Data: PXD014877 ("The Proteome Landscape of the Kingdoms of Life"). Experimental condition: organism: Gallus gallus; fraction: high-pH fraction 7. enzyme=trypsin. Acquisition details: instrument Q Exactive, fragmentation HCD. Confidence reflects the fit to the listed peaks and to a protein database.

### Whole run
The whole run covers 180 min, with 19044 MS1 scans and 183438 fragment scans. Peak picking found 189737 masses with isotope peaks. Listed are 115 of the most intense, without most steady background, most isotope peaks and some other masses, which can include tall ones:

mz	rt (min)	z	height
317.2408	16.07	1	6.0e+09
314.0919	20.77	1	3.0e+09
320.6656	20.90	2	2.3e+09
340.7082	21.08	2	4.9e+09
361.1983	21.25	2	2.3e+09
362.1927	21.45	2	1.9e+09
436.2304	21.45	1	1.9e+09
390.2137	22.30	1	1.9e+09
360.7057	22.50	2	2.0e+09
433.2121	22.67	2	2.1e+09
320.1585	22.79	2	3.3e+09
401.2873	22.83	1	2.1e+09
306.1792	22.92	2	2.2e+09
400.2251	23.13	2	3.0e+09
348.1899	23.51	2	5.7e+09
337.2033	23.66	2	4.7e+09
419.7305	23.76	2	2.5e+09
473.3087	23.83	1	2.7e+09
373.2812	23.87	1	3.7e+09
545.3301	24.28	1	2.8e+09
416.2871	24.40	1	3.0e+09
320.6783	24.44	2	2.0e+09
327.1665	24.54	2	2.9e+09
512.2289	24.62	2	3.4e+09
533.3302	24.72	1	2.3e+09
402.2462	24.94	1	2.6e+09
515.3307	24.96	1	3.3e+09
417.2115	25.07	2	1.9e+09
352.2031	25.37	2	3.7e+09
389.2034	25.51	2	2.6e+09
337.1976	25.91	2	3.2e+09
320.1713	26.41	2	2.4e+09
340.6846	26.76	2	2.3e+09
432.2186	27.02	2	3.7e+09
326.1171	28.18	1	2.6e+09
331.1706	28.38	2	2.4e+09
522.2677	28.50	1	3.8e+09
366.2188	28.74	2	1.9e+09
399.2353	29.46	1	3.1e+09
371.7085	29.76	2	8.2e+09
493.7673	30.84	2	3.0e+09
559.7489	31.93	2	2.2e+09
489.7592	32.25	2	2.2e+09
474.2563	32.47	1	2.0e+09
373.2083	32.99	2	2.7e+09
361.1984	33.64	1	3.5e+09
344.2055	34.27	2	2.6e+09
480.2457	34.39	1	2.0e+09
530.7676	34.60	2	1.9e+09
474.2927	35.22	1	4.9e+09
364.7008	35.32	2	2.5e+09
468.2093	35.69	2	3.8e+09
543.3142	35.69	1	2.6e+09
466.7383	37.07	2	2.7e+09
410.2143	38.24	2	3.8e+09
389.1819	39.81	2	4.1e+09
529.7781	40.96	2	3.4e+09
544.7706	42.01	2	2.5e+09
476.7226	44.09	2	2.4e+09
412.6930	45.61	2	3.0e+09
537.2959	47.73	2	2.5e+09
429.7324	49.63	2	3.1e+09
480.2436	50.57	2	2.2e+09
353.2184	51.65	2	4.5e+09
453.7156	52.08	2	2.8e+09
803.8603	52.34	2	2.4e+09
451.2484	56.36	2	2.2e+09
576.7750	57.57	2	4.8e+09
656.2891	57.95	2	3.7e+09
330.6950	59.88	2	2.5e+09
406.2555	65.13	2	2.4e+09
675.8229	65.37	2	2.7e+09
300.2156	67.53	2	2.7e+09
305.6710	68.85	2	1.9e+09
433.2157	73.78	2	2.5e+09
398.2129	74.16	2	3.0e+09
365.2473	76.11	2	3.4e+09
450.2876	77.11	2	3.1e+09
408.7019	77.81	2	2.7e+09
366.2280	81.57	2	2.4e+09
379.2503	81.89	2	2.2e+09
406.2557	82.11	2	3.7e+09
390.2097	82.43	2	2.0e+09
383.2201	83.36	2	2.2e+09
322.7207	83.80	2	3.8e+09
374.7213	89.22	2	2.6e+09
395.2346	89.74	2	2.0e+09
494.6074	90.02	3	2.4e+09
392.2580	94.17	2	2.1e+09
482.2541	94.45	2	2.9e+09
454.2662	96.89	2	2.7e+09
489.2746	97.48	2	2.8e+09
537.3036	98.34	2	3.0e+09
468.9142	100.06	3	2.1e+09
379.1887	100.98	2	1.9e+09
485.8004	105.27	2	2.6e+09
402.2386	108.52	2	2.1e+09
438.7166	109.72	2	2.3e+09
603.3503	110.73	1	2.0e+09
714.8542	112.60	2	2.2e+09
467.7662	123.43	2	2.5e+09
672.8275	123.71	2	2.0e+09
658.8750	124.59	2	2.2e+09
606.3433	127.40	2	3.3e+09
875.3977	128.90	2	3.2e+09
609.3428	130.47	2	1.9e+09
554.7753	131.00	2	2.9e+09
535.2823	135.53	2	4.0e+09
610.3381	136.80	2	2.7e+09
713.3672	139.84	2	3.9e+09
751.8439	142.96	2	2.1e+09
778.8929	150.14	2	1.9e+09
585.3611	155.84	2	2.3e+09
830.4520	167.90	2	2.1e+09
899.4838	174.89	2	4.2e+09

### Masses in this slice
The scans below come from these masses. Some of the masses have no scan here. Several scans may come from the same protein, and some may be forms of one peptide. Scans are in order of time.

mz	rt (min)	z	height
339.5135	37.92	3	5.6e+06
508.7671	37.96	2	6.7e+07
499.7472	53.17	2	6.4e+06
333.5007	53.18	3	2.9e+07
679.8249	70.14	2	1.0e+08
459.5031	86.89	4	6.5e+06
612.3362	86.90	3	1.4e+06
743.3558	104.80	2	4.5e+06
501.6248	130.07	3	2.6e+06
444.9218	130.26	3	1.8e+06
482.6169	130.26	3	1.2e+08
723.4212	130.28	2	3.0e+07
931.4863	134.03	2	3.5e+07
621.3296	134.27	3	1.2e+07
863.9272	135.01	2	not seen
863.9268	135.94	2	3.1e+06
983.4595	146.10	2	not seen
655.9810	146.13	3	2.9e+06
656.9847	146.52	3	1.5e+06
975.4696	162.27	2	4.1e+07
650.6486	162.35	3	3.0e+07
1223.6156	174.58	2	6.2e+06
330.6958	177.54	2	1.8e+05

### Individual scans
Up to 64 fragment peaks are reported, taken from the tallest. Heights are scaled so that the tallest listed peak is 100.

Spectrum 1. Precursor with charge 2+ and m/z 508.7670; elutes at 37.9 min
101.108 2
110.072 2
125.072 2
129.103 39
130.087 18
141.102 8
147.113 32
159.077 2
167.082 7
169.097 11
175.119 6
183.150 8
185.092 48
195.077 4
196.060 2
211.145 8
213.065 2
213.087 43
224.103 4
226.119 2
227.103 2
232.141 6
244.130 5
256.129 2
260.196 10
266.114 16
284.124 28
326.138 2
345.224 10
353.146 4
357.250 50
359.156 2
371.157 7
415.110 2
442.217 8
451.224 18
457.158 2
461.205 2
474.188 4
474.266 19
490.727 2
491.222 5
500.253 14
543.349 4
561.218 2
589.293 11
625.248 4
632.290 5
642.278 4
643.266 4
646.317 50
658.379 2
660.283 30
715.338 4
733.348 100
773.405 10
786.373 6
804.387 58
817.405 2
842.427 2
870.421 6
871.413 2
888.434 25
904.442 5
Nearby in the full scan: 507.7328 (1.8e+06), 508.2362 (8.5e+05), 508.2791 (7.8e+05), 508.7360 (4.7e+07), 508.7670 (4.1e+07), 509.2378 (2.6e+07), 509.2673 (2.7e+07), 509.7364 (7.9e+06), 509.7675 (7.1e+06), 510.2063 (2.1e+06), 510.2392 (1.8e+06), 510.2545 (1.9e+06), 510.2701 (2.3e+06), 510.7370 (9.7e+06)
Peaks accounted for: {"y1": 147.113, "y2": 260.196, "y3": 357.250, "y5": 543.349, "y6": 658.379, "y7": 773.405, "y8": 888.434, "b2": 244.130, "b3": 359.156, "b4": 474.188, "b5": 561.218, "b6": 660.283, "b8": 870.421, "y1-H2O": 129.103, "y1-NH3": 130.087, "y8-NH3": 871.413, "b2-H2O": 226.119, "b2-NH3": 227.103, "b4-NH3": 457.158, "b6-H2O": 642.278, "b6-NH3": 643.266, "a1": 101.108, "a6": 632.290, "a8": 842.427, "parent-NH3++": 500.253}
Top hit: KDDDSVPLK
Estimated probability: 99%
Protein: Pumilio homolog 3 (PUM3, A0A8V0YCX6)

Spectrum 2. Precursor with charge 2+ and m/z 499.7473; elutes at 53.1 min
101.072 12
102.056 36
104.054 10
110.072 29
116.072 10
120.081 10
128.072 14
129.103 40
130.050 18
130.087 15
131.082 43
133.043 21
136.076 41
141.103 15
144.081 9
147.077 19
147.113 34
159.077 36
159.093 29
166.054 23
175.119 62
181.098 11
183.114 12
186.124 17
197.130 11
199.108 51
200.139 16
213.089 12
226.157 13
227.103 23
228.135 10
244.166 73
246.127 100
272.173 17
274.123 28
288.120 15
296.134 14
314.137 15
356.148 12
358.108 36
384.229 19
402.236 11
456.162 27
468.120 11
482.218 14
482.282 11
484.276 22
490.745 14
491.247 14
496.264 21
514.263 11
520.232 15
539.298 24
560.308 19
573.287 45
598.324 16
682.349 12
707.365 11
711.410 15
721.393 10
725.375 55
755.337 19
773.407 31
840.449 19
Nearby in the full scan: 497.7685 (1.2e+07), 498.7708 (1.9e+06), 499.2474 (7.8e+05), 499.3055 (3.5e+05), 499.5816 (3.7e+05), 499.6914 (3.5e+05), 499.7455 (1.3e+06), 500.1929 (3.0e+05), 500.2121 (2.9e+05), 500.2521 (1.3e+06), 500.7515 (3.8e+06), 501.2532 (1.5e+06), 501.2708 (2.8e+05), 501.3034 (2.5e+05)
Peaks accounted for: {"y1": 147.113, "y2": 244.166, "y4": 402.236, "y5": 539.298, "y6": 725.375, "b2": 274.123, "b6": 755.337, "y1-H2O": 129.103, "y1-NH3": 130.087, "y2-H2O": 226.157, "y4-H2O": 384.229, "y6-H2O": 707.365, "a1": 133.043, "a2": 246.127, "parent-H2O++": 490.745, "int HGT": 296.134, "int WHGT": 482.218, "Imm-H": 110.072, "Imm-W": 159.093, "parent-H2O++ M+1": 491.247}
Top hit: C(cam)LWHGTPK
Estimated probability: 98%
Protein: Pumilio homolog 3 (PUM3, A0A8V0YCX6)

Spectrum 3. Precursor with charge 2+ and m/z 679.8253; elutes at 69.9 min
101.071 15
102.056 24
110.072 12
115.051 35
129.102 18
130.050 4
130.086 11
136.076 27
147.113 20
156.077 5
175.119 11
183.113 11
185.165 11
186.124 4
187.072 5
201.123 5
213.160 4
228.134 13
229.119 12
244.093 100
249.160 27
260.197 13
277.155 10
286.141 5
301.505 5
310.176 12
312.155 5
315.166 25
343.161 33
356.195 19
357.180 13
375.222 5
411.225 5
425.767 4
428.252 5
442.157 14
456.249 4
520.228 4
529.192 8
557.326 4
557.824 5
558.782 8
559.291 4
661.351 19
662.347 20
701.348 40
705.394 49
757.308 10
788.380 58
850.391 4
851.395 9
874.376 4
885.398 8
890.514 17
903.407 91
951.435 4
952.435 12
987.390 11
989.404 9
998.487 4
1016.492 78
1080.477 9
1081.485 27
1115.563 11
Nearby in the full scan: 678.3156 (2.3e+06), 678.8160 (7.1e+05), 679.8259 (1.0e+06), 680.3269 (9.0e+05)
Peaks accounted for: {"y1": 147.113, "y2": 260.197, "y3": 375.222, "y6": 701.348, "y7": 788.380, "y8": 903.407, "y9": 1016.492, "y10": 1115.563, "b2": 115.051, "b3": 244.093, "b4": 343.161, "b5": 456.249, "y1-H2O": 129.102, "y1-NH3": 130.086, "y8-H2O": 885.398, "y9-H2O": 998.487, "b9-H2O": 851.395, "a4": 315.166, "a5": 428.252, "int VL-CO": 185.165, "int GE": 187.072, "int EV-CO": 201.123, "int VL": 213.160, "int EV": 229.119, "int GEV": 286.141, "int PNDD": 442.157, "Imm-E": 102.056}
Top hit: GGEVLDSPNDDIK
Estimated probability: 99%
Protein: ATP-dependent clpX-like chaperone, mitochondrial (RCJMB04_4h24, Q5ZLX7)

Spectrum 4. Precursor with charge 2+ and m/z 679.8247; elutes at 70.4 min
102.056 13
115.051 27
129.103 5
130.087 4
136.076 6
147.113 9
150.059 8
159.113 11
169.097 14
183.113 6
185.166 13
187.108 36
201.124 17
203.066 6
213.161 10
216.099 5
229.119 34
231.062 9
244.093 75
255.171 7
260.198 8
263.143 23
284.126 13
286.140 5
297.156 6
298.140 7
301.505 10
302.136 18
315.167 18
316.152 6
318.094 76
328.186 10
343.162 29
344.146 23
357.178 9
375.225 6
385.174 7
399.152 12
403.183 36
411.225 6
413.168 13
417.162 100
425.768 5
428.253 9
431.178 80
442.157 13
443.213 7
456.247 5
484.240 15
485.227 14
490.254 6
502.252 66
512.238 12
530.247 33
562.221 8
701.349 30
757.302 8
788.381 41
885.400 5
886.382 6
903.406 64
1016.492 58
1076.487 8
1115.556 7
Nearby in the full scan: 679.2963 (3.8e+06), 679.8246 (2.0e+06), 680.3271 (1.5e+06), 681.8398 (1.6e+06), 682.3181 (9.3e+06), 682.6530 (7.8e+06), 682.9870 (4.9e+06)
Same precursor as scan 3. Shared peaks include scan 3's y1, y2, y3, y6, y7, y8, y9 and y10.
Peaks accounted for: {"y1": 147.113, "y2": 260.198, "y3": 375.225, "y4": 490.254, "y6": 701.349, "y7": 788.381, "y8": 903.406, "y9": 1016.492, "y10": 1115.556, "b2": 115.051, "b3": 244.093, "b4": 343.162, "b5": 456.247, "y1-H2O": 129.103, "y1-NH3": 130.087, "y8-H2O": 885.400, "y8-NH3": 886.382, "a3": 216.099, "a4": 315.167, "a5": 428.253, "int GEV": 286.140, "int LDS-H2O": 298.140, "int LDS": 316.152, "int VLD": 328.186, "int DDI": 344.146, "int PNDD": 442.157, "Imm-E": 102.056}
Top hit: GGEVLDSPNDDIK
Estimated probability: 99%
Protein: ATP-dependent clpX-like chaperone, mitochondrial (RCJMB04_4h24, Q5ZLX7)

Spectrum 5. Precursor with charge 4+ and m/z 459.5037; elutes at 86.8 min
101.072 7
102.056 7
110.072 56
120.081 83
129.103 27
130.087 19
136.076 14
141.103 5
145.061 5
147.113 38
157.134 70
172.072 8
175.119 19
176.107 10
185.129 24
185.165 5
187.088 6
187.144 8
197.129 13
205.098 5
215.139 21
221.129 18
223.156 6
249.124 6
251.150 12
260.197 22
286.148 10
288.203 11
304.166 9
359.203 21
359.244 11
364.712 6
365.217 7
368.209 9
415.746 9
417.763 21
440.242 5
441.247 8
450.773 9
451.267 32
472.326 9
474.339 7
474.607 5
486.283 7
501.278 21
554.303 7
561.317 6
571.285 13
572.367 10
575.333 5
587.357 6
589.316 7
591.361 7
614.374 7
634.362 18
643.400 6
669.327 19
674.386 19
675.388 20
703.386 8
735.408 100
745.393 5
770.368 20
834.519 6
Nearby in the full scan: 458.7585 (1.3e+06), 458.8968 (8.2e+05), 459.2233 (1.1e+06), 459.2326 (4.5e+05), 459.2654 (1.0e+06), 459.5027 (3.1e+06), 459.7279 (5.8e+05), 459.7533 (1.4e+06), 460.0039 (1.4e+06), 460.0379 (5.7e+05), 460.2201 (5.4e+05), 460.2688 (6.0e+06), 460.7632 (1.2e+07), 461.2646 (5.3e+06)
Peaks accounted for: {"y1": 147.113, "y2": 260.197, "y8": 834.519, "y8++": 417.763, "y13+++": 474.607, "y1-H2O": 129.103, "y1-NH3": 130.087, "y12-NH3++": 634.362, "a2": 145.061, "Imm-Q": 101.072, "Imm-E": 102.056, "Imm-H": 110.072}
Top hit: DGQLHIAEHPAGHLVLK
Estimated probability: 90%
Protein: Pumilio homolog 3 (PUM3, A0A8V0YCX6)

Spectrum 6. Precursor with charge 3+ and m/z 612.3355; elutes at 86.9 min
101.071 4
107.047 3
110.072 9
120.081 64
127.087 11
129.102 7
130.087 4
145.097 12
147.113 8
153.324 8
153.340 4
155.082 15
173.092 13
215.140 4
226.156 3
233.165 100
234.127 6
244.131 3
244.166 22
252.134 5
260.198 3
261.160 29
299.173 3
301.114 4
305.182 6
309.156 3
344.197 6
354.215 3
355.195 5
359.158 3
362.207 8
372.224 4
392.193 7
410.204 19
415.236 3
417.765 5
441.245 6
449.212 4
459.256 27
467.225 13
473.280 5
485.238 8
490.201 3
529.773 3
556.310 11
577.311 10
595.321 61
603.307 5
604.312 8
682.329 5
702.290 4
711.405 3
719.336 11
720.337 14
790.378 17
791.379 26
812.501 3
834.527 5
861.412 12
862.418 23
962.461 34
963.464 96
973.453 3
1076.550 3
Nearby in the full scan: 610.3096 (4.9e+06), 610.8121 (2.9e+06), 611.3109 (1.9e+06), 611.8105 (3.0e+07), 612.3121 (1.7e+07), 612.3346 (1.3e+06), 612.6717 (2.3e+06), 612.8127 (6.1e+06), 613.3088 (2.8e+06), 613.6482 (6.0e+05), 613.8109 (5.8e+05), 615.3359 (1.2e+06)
The same neutral mass as scan 5, at another charge and at about the same time. Shared peaks include that scan's y1, y2, y8 and y8++.
Peaks accounted for: {"y1": 147.113, "y2": 260.198, "y8": 834.527, "y8++": 417.765, "y13++": 711.405, "b3": 301.114, "b13++": 682.329, "y1-H2O": 129.102, "y1-NH3": 130.087, "Imm-Q": 101.071, "Imm-H": 110.072}
Top hit: DGQLHIAEHPAGHLVLK
Estimated probability: 90%
Protein: Pumilio homolog 3 (PUM3, A0A8V0YCX6)

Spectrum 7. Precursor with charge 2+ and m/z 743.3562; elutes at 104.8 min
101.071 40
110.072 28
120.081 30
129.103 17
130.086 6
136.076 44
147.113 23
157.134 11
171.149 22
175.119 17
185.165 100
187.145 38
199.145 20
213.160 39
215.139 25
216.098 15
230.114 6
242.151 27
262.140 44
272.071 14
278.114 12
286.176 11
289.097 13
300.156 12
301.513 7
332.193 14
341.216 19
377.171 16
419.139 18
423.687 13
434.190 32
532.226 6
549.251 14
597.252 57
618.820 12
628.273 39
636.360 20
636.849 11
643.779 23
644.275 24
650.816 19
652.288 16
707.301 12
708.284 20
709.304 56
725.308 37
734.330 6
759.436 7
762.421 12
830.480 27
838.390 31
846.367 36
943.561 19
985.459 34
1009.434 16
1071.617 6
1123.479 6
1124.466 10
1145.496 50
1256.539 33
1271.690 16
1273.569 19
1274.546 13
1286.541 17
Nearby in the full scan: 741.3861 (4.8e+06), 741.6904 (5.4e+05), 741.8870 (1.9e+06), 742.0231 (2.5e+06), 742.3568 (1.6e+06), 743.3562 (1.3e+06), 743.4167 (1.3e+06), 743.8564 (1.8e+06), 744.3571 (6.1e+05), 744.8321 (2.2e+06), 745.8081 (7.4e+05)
Peaks accounted for: {"y1": 147.113, "y2": 262.140, "y3": 377.171, "y4": 434.190, "y5": 597.252, "y6": 725.308, "y7": 838.390, "y8": 985.459, "y9": 1145.496, "y10": 1273.569, "b2": 213.160, "b3": 341.216, "y1-H2O": 129.103, "y1-NH3": 130.086, "y6-H2O": 707.301, "y6-NH3": 708.284, "y10-NH3": 1256.539, "y10-H2O++": 628.273, "a2": 185.165, "int IQ": 242.151, "int QC(cam)": 289.097, "int IQC(cam)F": 549.251, "Imm-Q": 101.071, "Imm-F": 120.081, "Imm-Y": 136.076}
Top hit: VIQC(cam)FIQYGN(deam)DK
Estimated probability: 99%
Protein: Pumilio homolog 3 (PUM3, A0A8V0YCX6)

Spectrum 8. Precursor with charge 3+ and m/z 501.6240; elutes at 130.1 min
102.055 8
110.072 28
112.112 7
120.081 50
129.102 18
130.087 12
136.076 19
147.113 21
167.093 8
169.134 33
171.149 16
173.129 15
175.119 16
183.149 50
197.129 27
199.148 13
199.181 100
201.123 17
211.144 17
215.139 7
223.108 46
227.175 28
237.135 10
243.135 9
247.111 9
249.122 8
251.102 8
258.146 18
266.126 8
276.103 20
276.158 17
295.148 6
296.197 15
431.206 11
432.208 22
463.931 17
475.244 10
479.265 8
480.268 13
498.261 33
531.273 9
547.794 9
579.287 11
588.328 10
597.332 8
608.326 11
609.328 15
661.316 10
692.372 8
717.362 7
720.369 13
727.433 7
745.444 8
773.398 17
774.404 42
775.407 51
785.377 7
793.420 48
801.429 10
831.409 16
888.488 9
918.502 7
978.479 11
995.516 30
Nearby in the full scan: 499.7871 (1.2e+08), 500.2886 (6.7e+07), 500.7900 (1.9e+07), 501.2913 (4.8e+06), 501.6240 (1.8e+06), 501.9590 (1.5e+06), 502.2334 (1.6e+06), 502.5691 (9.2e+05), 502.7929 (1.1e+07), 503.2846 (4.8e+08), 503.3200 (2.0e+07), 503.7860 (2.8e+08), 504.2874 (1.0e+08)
Peaks accounted for: {"y1": 147.113, "y2": 276.158, "y6": 785.377, "y8": 995.516, "y8++": 498.261, "y9++": 547.794, "y10++": 597.332, "y12+++": 463.931, "b2": 211.144, "y1-H2O": 129.102, "y1-NH3": 130.087, "y2-H2O": 258.146, "y8-NH3": 978.479, "y10-H2O++": 588.328, "a2": 183.149, "int PVV": 296.197, "int PLH(cam)SLD": 720.369, "Imm-E": 102.055, "Imm-H": 110.072}
Top hit: LPVVVPLH(cam)SLDEK
Estimated probability: 65%
Lower-ranked matches: LPVVVPLHSLD(cam)EK, probability 5%
Localization is not certain.
Protein: ATP-dependent clpX-like chaperone, mitochondrial (RCJMB04_4h24, Q5ZLX7), if the peptide is right

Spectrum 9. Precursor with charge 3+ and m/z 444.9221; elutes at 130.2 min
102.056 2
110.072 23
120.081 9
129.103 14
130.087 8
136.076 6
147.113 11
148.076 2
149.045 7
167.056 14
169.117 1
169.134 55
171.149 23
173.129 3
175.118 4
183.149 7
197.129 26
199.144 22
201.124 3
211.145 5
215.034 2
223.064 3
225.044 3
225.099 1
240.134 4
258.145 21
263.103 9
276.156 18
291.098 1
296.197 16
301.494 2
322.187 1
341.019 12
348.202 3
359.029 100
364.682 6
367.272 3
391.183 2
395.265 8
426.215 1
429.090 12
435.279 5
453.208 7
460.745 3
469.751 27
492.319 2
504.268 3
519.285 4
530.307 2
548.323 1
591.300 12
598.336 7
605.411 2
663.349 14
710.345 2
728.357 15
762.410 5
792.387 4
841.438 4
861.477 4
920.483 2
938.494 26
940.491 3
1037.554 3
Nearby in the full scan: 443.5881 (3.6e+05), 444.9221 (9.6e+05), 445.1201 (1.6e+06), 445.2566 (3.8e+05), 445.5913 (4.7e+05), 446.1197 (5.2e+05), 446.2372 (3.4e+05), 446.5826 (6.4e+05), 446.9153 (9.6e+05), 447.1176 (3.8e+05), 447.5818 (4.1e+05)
Peaks accounted for: {"y1": 147.113, "y2": 276.156, "y3": 391.183, "y4": 504.268, "y5": 591.300, "y6": 728.357, "y6++": 364.682, "y7": 841.438, "y8": 938.494, "y8++": 469.751, "y9": 1037.554, "y9++": 519.285, "b2": 197.129, "b3": 296.197, "b4": 395.265, "b5": 492.319, "y1-H2O": 129.103, "y1-NH3": 130.087, "y2-H2O": 258.145, "y6-H2O": 710.345, "y8-H2O": 920.483, "y8-H2O++": 460.745, "a2": 169.134, "a4": 367.272, "int VV-CO": 171.149, "int SL-CO": 173.129, "int PL-CO": 183.149, "int VV": 199.144, "int SL": 201.124, "int PL": 211.145, "int HS": 225.099, "int PLH": 348.202, "int HSLD": 453.208, "int PLHSL": 548.323, "int PLHSLD": 663.349, "Imm-E": 102.056, "Imm-H": 110.072}
Top hit: PVVVPLHSLDEK
Estimated probability: 99%
Protein: ATP-dependent clpX-like chaperone, mitochondrial (RCJMB04_4h24, Q5ZLX7)

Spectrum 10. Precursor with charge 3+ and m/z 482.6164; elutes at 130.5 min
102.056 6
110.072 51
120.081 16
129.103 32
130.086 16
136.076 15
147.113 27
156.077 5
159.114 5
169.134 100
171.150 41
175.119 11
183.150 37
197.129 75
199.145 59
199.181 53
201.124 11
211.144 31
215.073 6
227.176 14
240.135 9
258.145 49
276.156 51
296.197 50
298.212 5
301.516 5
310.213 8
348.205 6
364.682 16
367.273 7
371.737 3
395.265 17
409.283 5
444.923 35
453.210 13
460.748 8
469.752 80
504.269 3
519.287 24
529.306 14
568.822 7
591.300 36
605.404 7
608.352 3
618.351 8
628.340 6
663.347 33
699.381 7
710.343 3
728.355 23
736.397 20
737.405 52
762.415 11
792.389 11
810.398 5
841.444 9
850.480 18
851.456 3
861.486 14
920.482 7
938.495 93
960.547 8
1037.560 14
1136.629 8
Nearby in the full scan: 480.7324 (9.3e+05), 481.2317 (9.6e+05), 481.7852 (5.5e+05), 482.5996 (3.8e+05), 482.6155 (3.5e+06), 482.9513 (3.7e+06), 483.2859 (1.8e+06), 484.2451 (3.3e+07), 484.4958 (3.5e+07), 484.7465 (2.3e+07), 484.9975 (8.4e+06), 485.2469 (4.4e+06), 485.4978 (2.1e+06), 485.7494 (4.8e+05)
Against scan 9, this peptide measures about 113.08 Da heavier. The two peak together, so the shorter may have broken off the longer in the ion source. The peaks in common include scan 9's y5, y6, y6++, y7, y8, y8++, y9 and y9++. Shifted by that mass: scan 9's b2 to 310.213 (b3 here), b3 to 409.283 (b4 here), b5 to 605.404 (b6 here).
Peaks accounted for: {"y1": 147.113, "y2": 276.156, "y4": 504.269, "y5": 591.300, "y6": 728.355, "y6++": 364.682, "y7": 841.444, "y8": 938.495, "y8++": 469.752, "y9": 1037.560, "y9++": 519.287, "y10": 1136.629, "y10++": 568.822, "y11++": 618.351, "y12+++": 444.923, "b2": 211.144, "b3": 310.213, "b4": 409.283, "b6": 605.404, "y1-H2O": 129.103, "y1-NH3": 130.086, "y2-H2O": 258.145, "y6-H2O": 710.343, "y8-H2O": 920.482, "y8-H2O++": 460.748, "a2": 183.150, "int PV-CO": 169.134, "int VV-CO": 171.150, "int PV": 197.129, "int VV": 199.145, "int SL": 201.124, "int PVV": 296.197, "int VVV": 298.212, "int PLH": 348.205, "int PVVV": 395.265, "int HSLD": 453.210, "int PLHSLD": 663.347, "Imm-E": 102.056, "Imm-H": 110.072}
Top hit: LPVVVPLHSLDEK
Estimated probability: 99%
Protein: ATP-dependent clpX-like chaperone, mitochondrial (RCJMB04_4h24, Q5ZLX7)

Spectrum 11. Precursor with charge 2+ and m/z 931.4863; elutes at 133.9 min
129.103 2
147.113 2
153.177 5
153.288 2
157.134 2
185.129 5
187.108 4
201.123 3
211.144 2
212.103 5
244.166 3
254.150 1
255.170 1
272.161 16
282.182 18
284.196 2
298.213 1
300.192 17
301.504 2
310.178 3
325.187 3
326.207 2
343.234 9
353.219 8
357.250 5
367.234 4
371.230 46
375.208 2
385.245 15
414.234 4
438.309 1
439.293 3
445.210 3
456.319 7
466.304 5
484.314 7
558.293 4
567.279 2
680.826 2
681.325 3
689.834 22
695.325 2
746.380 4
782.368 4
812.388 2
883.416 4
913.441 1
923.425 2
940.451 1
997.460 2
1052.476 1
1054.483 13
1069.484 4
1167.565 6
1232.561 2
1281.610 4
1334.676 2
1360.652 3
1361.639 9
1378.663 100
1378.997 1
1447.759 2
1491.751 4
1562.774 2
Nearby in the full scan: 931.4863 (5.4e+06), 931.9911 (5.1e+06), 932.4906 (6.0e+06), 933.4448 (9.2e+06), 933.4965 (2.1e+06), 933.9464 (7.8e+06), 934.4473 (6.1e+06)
Peaks accounted for: {"y1": 147.113, "y2": 310.178, "y4": 567.279, "y6": 782.368, "y7": 883.416, "y8": 997.460, "y9": 1054.483, "y10": 1167.565, "y11": 1281.610, "y12": 1378.663, "y12++": 689.834, "y13": 1491.751, "y13++": 746.380, "y14": 1562.774, "b2": 187.108, "b3": 300.192, "b4": 371.230, "b5": 484.314, "y1-H2O": 129.103, "y12-H2O": 1360.652, "y12-NH3": 1361.639, "y12-H2O++": 680.826, "y12-NH3++": 681.325, "b3-H2O": 282.182, "b4-H2O": 353.219, "b5-H2O": 466.304, "a4": 343.234, "a5": 456.319, "int LA-CO": 157.134, "int LA": 185.129, "int SL": 201.123, "int IP": 211.144, "int PN": 212.103, "int SLA-H2O": 254.150, "int SLA": 272.161, "int LAI": 298.213, "int IPN": 325.187, "int SLAI": 385.245}
Top hit: VSLAIPNLGNTSQQEYK
Estimated probability: 99%
Protein: Abraxas 2, BRISC complex subunit (ABRAXAS2, A0A8V0XE37)

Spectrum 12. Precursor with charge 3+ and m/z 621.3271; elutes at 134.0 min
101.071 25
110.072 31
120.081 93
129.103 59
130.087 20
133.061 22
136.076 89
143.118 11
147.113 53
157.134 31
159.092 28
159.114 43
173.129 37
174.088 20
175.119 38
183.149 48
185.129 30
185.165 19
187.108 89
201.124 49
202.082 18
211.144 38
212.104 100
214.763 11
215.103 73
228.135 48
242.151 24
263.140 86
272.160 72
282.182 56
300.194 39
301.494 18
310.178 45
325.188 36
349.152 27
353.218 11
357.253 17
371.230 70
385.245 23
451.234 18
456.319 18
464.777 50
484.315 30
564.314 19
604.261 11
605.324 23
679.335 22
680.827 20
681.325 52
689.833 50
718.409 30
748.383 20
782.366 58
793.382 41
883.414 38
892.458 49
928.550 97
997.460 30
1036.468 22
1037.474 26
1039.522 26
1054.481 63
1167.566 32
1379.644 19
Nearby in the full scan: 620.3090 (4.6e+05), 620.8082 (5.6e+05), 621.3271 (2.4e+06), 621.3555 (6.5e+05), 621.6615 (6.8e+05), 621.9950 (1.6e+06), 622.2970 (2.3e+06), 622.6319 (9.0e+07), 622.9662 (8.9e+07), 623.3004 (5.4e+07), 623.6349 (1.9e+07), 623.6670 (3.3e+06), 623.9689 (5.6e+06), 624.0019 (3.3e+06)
Same neutral mass as scan 11, at another charge and at about the same time. The peaks in common include that scan's y1, y2, y6, y7, y8, y9, y10 and y12++.
Peaks accounted for: {"y1": 147.113, "y2": 310.178, "y6": 782.366, "y7": 883.414, "y8": 997.460, "y9": 1054.481, "y10": 1167.566, "y12++": 689.833, "b2": 187.108, "b3": 300.194, "b4": 371.230, "b5": 484.315, "y1-H2O": 129.103, "y1-NH3": 130.087, "y9-H2O": 1036.468, "y12-H2O++": 680.827, "y12-NH3++": 681.325, "b3-H2O": 282.182, "b4-H2O": 353.218, "a2": 159.114, "a5": 456.319, "int SLA": 272.160, "int IPN": 325.188, "int SLAI": 385.245, "Imm-Q": 101.071, "Imm-Y": 136.076, "y9-H2O M+1": 1037.474}
Top hit: VSLAIPNLGNTSQQEYK
Estimated probability: 99%
Protein: Abraxas 2, BRISC complex subunit (ABRAXAS2, A0A8V0XE37)

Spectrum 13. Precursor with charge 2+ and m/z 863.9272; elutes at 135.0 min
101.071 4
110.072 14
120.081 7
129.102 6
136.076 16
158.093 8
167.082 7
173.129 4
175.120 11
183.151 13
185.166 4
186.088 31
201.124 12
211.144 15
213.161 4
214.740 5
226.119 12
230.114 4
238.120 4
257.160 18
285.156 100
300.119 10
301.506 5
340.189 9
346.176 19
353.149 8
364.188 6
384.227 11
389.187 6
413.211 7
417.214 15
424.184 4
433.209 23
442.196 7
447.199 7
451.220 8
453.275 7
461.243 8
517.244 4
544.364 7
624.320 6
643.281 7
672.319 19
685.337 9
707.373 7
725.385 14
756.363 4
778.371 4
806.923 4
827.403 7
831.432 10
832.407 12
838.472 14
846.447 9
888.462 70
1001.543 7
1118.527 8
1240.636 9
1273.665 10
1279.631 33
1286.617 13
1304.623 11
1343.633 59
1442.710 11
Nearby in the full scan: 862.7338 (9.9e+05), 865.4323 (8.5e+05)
Peaks accounted for: {"y5": 643.281, "y6": 756.363, "y7": 827.403, "y9": 1118.527, "y11": 1343.633, "y11++": 672.319, "y12": 1442.710, "y14++": 806.923, "b2": 186.088, "b3": 285.156, "b4": 384.227, "y1-H2O": 129.102, "y11-CH4SO": 1279.631, "a2": 158.093, "a3": 257.160, "int PQY": 389.187, "int PQYQ": 517.244, "Imm-Q": 101.071, "Imm-F": 120.081, "Imm-Y": 136.076}
Top hit: NAVVPQYQALFSM(ox)DK
Estimated probability: 99%
Protein: ATP-dependent clpX-like chaperone, mitochondrial (RCJMB04_4h24, Q5ZLX7)

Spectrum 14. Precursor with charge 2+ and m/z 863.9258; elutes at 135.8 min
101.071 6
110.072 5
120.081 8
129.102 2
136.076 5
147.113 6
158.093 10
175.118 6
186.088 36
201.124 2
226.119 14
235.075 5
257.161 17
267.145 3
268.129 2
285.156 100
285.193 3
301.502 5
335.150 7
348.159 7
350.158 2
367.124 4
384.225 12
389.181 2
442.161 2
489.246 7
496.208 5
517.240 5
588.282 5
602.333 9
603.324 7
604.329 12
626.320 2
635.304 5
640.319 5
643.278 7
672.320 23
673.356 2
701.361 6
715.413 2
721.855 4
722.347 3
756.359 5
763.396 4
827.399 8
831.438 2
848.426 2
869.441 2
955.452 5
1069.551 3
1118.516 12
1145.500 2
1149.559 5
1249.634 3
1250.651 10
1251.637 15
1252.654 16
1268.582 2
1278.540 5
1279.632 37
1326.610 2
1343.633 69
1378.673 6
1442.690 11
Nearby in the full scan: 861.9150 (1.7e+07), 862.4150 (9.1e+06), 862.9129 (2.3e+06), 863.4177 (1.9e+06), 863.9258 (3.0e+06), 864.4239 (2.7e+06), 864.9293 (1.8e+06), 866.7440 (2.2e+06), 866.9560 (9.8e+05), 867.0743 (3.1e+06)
Same precursor as scan 13. Recurring here: that scan's b4, y5, y6, y7, y9, y11, y11++ and y12.
Peaks accounted for: {"y1": 147.113, "y4": 496.208, "y5": 643.278, "y6": 756.359, "y7": 827.399, "y8": 955.452, "y9": 1118.516, "y11": 1343.633, "y11++": 672.320, "y12": 1442.690, "y12++": 721.855, "b2": 186.088, "b3": 285.156, "b4": 384.225, "y1-H2O": 129.102, "y7-CH4SO": 763.396, "y11-CH4SO": 1279.632, "y11-NH3": 1326.610, "y11-CH4SO++": 640.319, "b3-H2O": 267.145, "b3-NH3": 268.129, "a2": 158.093, "a3": 257.161, "int PQ": 226.119, "int SM(ox)": 235.075, "int PQY": 389.181, "int PQYQ": 517.240, "int PQYQA": 588.282, "int PQYQAL": 701.361, "Imm-Q": 101.071, "Imm-F": 120.081, "Imm-Y": 136.076}
Top hit: NAVVPQYQALFSM(ox)DK
Estimated probability: 99%
Protein: ATP-dependent clpX-like chaperone, mitochondrial (RCJMB04_4h24, Q5ZLX7)

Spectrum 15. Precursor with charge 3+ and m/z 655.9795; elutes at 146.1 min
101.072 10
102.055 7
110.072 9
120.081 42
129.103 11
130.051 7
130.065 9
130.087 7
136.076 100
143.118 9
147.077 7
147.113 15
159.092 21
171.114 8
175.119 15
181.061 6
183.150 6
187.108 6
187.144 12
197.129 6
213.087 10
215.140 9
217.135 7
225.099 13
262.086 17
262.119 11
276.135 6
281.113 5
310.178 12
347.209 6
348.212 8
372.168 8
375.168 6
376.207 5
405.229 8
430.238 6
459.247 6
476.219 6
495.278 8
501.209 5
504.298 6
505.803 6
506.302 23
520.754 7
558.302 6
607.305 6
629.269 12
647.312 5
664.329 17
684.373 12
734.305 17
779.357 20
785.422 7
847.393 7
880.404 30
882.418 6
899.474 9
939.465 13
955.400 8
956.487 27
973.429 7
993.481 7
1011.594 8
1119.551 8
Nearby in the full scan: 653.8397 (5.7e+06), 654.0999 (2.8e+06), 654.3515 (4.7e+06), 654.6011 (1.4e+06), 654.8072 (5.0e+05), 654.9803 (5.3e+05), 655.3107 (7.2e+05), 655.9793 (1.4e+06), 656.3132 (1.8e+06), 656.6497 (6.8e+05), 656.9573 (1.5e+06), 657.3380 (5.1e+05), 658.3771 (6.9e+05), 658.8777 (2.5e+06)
Peaks accounted for: {"y1": 147.113, "y2": 310.178, "y5": 684.373, "y6": 785.422, "y7": 899.474, "y8": 956.487, "y9": 1119.551, "b2": 262.086, "b3": 375.168, "b4": 476.219, "b6": 734.305, "b7": 847.393, "y1-H2O": 129.103, "y1-NH3": 130.087, "y2-NH3++": 147.077, "y8-NH3": 939.465, "int LT-CO": 187.144, "int LT-H2O": 197.129, "int LT": 215.140, "int FQ": 276.135, "Imm-Q": 101.072, "Imm-E": 102.055, "Imm-F": 120.081, "Imm-Y": 136.076}
Top hit: NM(ox)LTEELYGNTFQVYK
Estimated probability: 99%
Protein: Pumilio homolog 3 (PUM3, A0A8V0YCX6)

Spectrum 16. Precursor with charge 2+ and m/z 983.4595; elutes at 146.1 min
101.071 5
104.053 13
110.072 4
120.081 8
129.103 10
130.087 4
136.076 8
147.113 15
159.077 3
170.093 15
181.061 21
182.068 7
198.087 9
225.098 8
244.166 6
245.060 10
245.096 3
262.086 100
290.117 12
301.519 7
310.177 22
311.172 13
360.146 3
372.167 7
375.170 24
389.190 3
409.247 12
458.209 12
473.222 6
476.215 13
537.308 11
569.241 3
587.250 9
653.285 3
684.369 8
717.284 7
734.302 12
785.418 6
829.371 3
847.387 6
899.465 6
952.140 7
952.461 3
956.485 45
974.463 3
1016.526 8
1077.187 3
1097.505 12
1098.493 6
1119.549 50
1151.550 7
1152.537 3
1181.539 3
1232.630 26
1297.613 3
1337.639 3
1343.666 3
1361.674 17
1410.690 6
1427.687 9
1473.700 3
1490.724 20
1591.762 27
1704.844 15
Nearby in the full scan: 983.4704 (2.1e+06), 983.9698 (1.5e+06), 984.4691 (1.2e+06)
Same neutral mass as scan 15, at another charge and at about the same time. Recurring here: that scan's b7, y1, y2, y5, y6, y7, y8 and y9.
Peaks accounted for: {"y1": 147.113, "y2": 310.177, "y3": 409.247, "y4": 537.308, "y5": 684.369, "y6": 785.418, "y7": 899.465, "y8": 956.485, "y9": 1119.549, "y10": 1232.630, "y11": 1361.674, "y12": 1490.724, "y13": 1591.762, "y14": 1704.844, "b2": 262.086, "b3": 375.170, "b4": 476.215, "b6": 734.302, "b7": 847.387, "y1-H2O": 129.103, "y1-NH3": 130.087, "y11-H2O": 1343.666, "y12-NH3": 1473.700, "b2-CH4SO": 198.087, "b2-NH3": 245.060, "b3-CH4SO": 311.172, "b4-H2O": 458.209, "b5-H2O": 587.250, "b6-NH3": 717.284, "b7-H2O": 829.371, "parent-H2O++": 974.463, "int LTEE": 473.222, "Imm-Q": 101.071, "Imm-M": 104.053, "Imm-F": 120.081, "Imm-Y": 136.076}
Top hit: NM(ox)LTEELYGNTFQVYK
Estimated probability: 90%
Protein: Pumilio homolog 3 (PUM3, A0A8V0YCX6)

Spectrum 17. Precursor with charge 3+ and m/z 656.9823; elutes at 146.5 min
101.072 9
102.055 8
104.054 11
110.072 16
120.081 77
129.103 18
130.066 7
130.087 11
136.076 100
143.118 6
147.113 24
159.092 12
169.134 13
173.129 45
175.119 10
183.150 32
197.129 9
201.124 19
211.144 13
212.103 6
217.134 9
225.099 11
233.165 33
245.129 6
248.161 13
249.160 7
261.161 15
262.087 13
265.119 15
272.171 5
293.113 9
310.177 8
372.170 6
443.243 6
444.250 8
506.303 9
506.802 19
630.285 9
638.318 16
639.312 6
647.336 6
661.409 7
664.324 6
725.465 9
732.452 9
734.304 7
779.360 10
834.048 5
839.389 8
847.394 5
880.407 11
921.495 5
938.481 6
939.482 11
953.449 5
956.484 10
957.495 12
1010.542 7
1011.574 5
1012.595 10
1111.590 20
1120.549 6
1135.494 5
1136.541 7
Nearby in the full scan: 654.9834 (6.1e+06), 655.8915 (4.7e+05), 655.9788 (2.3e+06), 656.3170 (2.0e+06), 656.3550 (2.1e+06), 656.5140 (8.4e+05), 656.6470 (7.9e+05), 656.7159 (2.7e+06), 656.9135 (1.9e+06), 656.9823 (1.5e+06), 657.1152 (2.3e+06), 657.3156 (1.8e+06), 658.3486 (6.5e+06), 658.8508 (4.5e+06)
Peaks accounted for: {"y1": 147.113, "y2": 310.177, "y8": 956.484, "b2": 262.087, "b6": 734.304, "b7": 847.394, "y1-H2O": 129.103, "y1-NH3": 130.087, "y8-H2O": 938.481, "Imm-Q": 101.072, "Imm-E": 102.055, "Imm-M": 104.054, "Imm-F": 120.081, "Imm-Y": 136.076, "y8-H2O M+1": 939.482, "y8 M+1": 957.495}
Top hit: NM(ox)LTEELYGNTFQVYK at M+3
Estimated probability: 80%
Protein: Pumilio homolog 3 (PUM3, A0A8V0YCX6), if the peptide is right

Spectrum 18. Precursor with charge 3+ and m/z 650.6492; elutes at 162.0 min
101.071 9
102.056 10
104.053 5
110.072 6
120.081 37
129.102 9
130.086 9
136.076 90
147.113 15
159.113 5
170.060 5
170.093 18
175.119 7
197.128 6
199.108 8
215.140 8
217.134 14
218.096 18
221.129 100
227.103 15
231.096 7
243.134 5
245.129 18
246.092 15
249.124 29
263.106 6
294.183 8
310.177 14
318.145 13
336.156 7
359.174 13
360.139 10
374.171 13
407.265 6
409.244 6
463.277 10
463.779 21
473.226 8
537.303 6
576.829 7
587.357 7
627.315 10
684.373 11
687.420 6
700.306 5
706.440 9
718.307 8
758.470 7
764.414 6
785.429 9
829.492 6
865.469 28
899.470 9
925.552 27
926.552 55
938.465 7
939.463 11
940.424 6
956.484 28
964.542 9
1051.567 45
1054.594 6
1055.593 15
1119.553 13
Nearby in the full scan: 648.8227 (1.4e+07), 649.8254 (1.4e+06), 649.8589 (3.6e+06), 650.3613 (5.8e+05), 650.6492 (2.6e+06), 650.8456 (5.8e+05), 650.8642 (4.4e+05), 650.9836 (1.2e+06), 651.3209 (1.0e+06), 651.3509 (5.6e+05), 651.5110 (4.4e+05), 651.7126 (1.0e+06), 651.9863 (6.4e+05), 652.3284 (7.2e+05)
Relative to scan 16, this peptide measures about 15.98 Da lighter. The peaks in common include scan 16's y2, y3, y4, y5, y6, y7, y8 and y9. Moved by the same mass: that scan's b6 to 718.307.
Peaks accounted for: {"y1": 147.113, "y2": 310.177, "y3": 409.244, "y4": 537.303, "y5": 684.373, "y6": 785.429, "y7": 899.470, "y8": 956.484, "y9": 1119.553, "b2": 246.092, "b3": 359.174, "b6": 718.307, "y1-H2O": 129.102, "y1-NH3": 130.086, "y8-H2O": 938.465, "y8-NH3": 939.463, "b6-H2O": 700.306, "a2": 218.096, "int TEE": 360.139, "int LTEE": 473.226, "Imm-Q": 101.071, "Imm-E": 102.056, "Imm-M": 104.053, "Imm-F": 120.081, "Imm-Y": 136.076}
Top hit: NMLTEELYGNTFQVYK
Estimated probability: 99%
Protein: Pumilio homolog 3 (PUM3, A0A8V0YCX6)

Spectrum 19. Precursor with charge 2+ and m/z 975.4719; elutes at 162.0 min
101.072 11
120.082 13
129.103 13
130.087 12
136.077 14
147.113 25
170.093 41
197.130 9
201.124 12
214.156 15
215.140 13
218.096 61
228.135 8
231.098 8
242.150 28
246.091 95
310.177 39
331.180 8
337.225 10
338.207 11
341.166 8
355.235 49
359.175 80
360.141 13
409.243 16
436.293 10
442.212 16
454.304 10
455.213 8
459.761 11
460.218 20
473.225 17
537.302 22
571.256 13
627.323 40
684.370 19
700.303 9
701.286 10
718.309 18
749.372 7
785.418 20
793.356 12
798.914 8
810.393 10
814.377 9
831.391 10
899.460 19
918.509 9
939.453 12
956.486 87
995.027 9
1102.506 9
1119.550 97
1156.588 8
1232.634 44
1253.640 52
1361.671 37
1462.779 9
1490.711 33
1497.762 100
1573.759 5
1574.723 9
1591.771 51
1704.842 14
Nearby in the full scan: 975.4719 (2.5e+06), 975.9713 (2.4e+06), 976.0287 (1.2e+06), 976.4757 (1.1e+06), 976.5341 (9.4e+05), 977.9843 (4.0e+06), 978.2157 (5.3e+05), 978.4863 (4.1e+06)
The same neutral mass as scan 18, at another charge and at about the same time. Recurring here: scan 18's y2, y3, y4, y5, y6, y7, y8 and y9.
Peaks accounted for: {"y1": 147.113, "y2": 310.177, "y3": 409.243, "y4": 537.302, "y5": 684.370, "y6": 785.418, "y7": 899.460, "y8": 956.486, "y9": 1119.550, "y10": 1232.634, "y11": 1361.671, "y12": 1490.711, "y13": 1591.771, "y14": 1704.842, "b2": 246.091, "b3": 359.175, "b4": 460.218, "b6": 718.309, "b7": 831.391, "y1-H2O": 129.103, "y1-NH3": 130.087, "y8-NH3": 939.453, "y9-NH3": 1102.506, "y13-H2O": 1573.759, "y13-NH3": 1574.723, "b3-H2O": 341.166, "b4-H2O": 442.212, "b5-H2O": 571.256, "b6-H2O": 700.303, "b6-NH3": 701.286, "b7-NH3": 814.377, "a2": 218.096, "a3": 331.180, "int LT-H2O": 197.130, "int LT": 215.140, "int QV": 228.135, "int TE": 231.098, "int TEE": 360.141, "int LTEE": 473.225, "Imm-Q": 101.072, "Imm-F": 120.082, "Imm-Y": 136.077}
Top hit: NMLTEELYGNTFQVYK
Estimated probability: 99%
Protein: Pumilio homolog 3 (PUM3, A0A8V0YCX6)

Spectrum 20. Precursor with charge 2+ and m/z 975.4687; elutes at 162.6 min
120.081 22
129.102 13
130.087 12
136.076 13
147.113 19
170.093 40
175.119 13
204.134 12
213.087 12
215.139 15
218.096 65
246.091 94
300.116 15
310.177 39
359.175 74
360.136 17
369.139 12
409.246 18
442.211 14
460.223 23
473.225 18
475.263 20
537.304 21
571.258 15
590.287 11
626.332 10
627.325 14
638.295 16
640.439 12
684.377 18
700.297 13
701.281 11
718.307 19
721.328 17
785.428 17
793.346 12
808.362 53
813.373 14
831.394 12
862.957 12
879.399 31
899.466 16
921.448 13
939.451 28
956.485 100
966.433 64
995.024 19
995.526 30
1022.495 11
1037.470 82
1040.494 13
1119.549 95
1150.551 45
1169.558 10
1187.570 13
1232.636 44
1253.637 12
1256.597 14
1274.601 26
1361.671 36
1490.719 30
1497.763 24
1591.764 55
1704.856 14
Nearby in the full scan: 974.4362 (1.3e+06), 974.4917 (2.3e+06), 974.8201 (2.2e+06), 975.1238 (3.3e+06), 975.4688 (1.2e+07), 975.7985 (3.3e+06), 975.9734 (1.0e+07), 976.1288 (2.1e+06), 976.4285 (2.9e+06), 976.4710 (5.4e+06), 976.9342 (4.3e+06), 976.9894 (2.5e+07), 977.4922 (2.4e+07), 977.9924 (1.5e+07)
Same neutral mass as scan 18, at another charge. The peaks in common include scan 18's y2, y3, y4, y5, y6, y7, y8 and y9.
Peaks accounted for: {"y1": 147.113, "y2": 310.177, "y3": 409.246, "y4": 537.304, "y5": 684.377, "y6": 785.428, "y7": 899.466, "y8": 956.485, "y9": 1119.549, "y10": 1232.636, "y11": 1361.671, "y12": 1490.719, "y13": 1591.764, "y14": 1704.856, "b2": 246.091, "b3": 359.175, "b4": 460.223, "b6": 718.307, "b7": 831.394, "y1-H2O": 129.102, "y1-NH3": 130.087, "y8-NH3": 939.451, "b4-H2O": 442.211, "b5-H2O": 571.258, "b6-H2O": 700.297, "b6-NH3": 701.281, "a2": 218.096, "int LT": 215.139, "int LTEE": 473.225, "Imm-F": 120.081, "Imm-Y": 136.076}
Top hit: NMLTEELYGNTFQVYK
Estimated probability: 99%
Protein: Pumilio homolog 3 (PUM3, A0A8V0YCX6)

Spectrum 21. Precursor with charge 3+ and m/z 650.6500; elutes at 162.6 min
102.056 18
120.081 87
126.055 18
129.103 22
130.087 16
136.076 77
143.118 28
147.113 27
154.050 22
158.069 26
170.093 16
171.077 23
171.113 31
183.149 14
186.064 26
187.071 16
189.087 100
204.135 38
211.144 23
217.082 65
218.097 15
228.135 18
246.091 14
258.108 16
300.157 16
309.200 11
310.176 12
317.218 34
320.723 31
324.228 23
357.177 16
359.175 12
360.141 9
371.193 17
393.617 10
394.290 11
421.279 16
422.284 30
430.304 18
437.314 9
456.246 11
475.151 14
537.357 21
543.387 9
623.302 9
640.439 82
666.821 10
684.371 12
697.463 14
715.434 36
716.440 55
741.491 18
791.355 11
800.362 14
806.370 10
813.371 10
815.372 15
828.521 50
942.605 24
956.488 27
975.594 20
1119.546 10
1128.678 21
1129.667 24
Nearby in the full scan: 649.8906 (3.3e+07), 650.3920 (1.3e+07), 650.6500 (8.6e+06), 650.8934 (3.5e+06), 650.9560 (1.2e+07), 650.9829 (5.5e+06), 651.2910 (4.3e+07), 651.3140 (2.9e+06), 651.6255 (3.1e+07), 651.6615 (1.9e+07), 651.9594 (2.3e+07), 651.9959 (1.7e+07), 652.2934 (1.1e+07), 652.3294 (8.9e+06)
Same neutral mass as scan 19, at another charge. Recurring here: scan 19's b2, b3, y1, y2, y5, y8 and y9.
Peaks accounted for: {"y1": 147.113, "y2": 310.176, "y5": 684.371, "y8": 956.488, "y9": 1119.546, "b2": 246.091, "b3": 359.175, "y1-H2O": 129.103, "y1-NH3": 130.087, "a2": 218.097, "int TEE": 360.141, "Imm-E": 102.056, "Imm-F": 120.081, "Imm-Y": 136.076}
Top hit: NMLTEELYGNTFQVYK
Estimated probability: 90%
Protein: Pumilio homolog 3 (PUM3, A0A8V0YCX6)

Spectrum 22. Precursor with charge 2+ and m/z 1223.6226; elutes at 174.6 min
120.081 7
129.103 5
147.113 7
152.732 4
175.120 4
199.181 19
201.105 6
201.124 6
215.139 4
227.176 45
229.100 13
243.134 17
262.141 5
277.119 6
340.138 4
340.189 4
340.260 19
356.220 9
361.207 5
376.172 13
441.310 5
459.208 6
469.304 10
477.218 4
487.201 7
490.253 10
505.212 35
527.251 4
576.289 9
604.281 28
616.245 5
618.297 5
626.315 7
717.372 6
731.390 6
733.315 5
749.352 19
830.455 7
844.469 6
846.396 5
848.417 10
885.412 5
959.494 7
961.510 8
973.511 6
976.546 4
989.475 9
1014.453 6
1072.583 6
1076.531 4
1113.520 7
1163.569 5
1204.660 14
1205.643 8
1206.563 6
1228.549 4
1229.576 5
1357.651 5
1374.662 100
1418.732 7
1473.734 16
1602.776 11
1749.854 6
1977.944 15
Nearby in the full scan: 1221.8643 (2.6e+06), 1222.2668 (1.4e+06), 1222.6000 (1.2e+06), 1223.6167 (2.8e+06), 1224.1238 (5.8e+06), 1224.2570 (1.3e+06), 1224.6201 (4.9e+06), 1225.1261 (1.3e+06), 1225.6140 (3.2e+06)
Peaks accounted for: {"y1": 147.113, "y2": 262.141, "y3": 361.207, "y4": 490.253, "y6": 749.352, "y7": 848.417, "y8": 961.510, "y9": 1076.531, "y10": 1163.569, "y12": 1374.662, "y13": 1473.734, "y14": 1602.776, "y15": 1749.854, "y17": 1977.944, "y17++": 989.475, "b2": 227.176, "b3": 340.260, "b4": 469.304, "b7": 844.469, "b8": 973.511, "b9": 1072.583, "y1-H2O": 129.103, "y12-NH3": 1357.651, "a2": 199.181, "a4": 441.310, "int PM-CO": 201.105, "int LE-CO": 215.139, "int PM": 229.100, "int LE": 243.134, "int FE": 277.119, "int LEP": 340.189, "int LLE": 356.220, "int PMF": 376.172, "int EPMF": 505.212, "int PNSDI": 527.251, "int PMFEV": 604.281, "int PNSDIV": 626.315, "Imm-F": 120.081}
Top hit: LLLEPMFEVPNSDIVC(cam)VEVDK
Estimated probability: 90%
Protein: ATP-dependent clpX-like chaperone, mitochondrial (RCJMB04_4h24, Q5ZLX7)

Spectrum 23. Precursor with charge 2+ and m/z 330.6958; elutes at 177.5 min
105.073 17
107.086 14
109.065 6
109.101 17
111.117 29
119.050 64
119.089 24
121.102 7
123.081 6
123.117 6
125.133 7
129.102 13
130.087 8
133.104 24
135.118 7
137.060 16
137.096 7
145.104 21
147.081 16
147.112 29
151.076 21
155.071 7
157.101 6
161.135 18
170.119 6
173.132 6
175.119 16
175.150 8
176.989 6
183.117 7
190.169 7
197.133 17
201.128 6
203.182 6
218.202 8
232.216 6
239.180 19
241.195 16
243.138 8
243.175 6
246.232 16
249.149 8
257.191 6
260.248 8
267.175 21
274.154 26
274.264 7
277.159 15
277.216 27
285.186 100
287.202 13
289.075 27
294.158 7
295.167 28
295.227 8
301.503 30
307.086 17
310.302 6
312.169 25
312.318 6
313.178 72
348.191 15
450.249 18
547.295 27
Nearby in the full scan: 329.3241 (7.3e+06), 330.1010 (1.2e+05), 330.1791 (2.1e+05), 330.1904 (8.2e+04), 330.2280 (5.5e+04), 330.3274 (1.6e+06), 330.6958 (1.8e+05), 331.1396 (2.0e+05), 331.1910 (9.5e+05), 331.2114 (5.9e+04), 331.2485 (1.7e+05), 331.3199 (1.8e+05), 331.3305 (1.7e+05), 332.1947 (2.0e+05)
Peaks accounted for: none
Top hit: no peptide assigned

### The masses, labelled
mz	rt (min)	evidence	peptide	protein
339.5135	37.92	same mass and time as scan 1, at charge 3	KDDDSVPLK	PUM3
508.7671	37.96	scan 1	KDDDSVPLK	PUM3
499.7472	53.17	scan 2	C(cam)LWHGTPK	PUM3
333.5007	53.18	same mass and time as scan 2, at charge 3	C(cam)LWHGTPK	PUM3
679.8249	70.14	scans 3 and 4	GGEVLDSPNDDIK	ATP-dependent clpX-like chaperone, mitochondrial (Q5ZLX7)
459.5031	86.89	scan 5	DGQLHIAEHPAGHLVLK	PUM3
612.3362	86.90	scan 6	DGQLHIAEHPAGHLVLK	PUM3
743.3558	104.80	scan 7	VIQC(cam)FIQYGN(deam)DK	PUM3
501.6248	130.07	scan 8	LPVVVPLH(cam)SLDEK (uncertain)	ATP-dependent clpX-like chaperone, mitochondrial (Q5ZLX7), if the peptide is right
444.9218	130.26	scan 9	PVVVPLHSLDEK	ATP-dependent clpX-like chaperone, mitochondrial (Q5ZLX7)
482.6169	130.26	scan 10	LPVVVPLHSLDEK	ATP-dependent clpX-like chaperone, mitochondrial (Q5ZLX7)
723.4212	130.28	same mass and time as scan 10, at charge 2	LPVVVPLHSLDEK	ATP-dependent clpX-like chaperone, mitochondrial (Q5ZLX7)
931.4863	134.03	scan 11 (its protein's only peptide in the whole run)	VSLAIPNLGNTSQQEYK	ABRAXAS2 (rests on one peptide)
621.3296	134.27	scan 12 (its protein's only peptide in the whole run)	VSLAIPNLGNTSQQEYK	ABRAXAS2 (rests on one peptide)
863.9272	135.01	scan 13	NAVVPQYQALFSM(ox)DK	ATP-dependent clpX-like chaperone, mitochondrial (Q5ZLX7)
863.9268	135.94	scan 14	NAVVPQYQALFSM(ox)DK	ATP-dependent clpX-like chaperone, mitochondrial (Q5ZLX7)
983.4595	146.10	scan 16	NM(ox)LTEELYGNTFQVYK	PUM3
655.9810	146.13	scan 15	NM(ox)LTEELYGNTFQVYK	PUM3
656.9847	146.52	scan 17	NM(ox)LTEELYGNTFQVYK at M+3 (uncertain)	PUM3, if the peptide is right
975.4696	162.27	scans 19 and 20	NMLTEELYGNTFQVYK	PUM3
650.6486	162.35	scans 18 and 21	NMLTEELYGNTFQVYK	PUM3
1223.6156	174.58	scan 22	LLLEPMFEVPNSDIVC(cam)VEVDK	ATP-dependent clpX-like chaperone, mitochondrial (Q5ZLX7)
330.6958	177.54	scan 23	unlabelled	-

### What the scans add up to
- Scans 1, 2, 5, 6, 7, 15, 16, 18, 19, 20 and 21: 5 peptides of Pumilio homolog 3 (PUM3, A0A8V0YCX6). These scans cover residues 30-38, 174-185, 261-276, 363-370 and 535-551 of its 638 residues. Scan 17 may belong here too.
- Scans 3, 4, 9, 10, 13, 14 and 22: 5 peptides of ATP-dependent clpX-like chaperone, mitochondrial (RCJMB04_4h24, Q5ZLX7). These scans cover residues 268-280, 497-509, 520-534 and 568-588 of its 630 residues. Scan 8 may belong here too.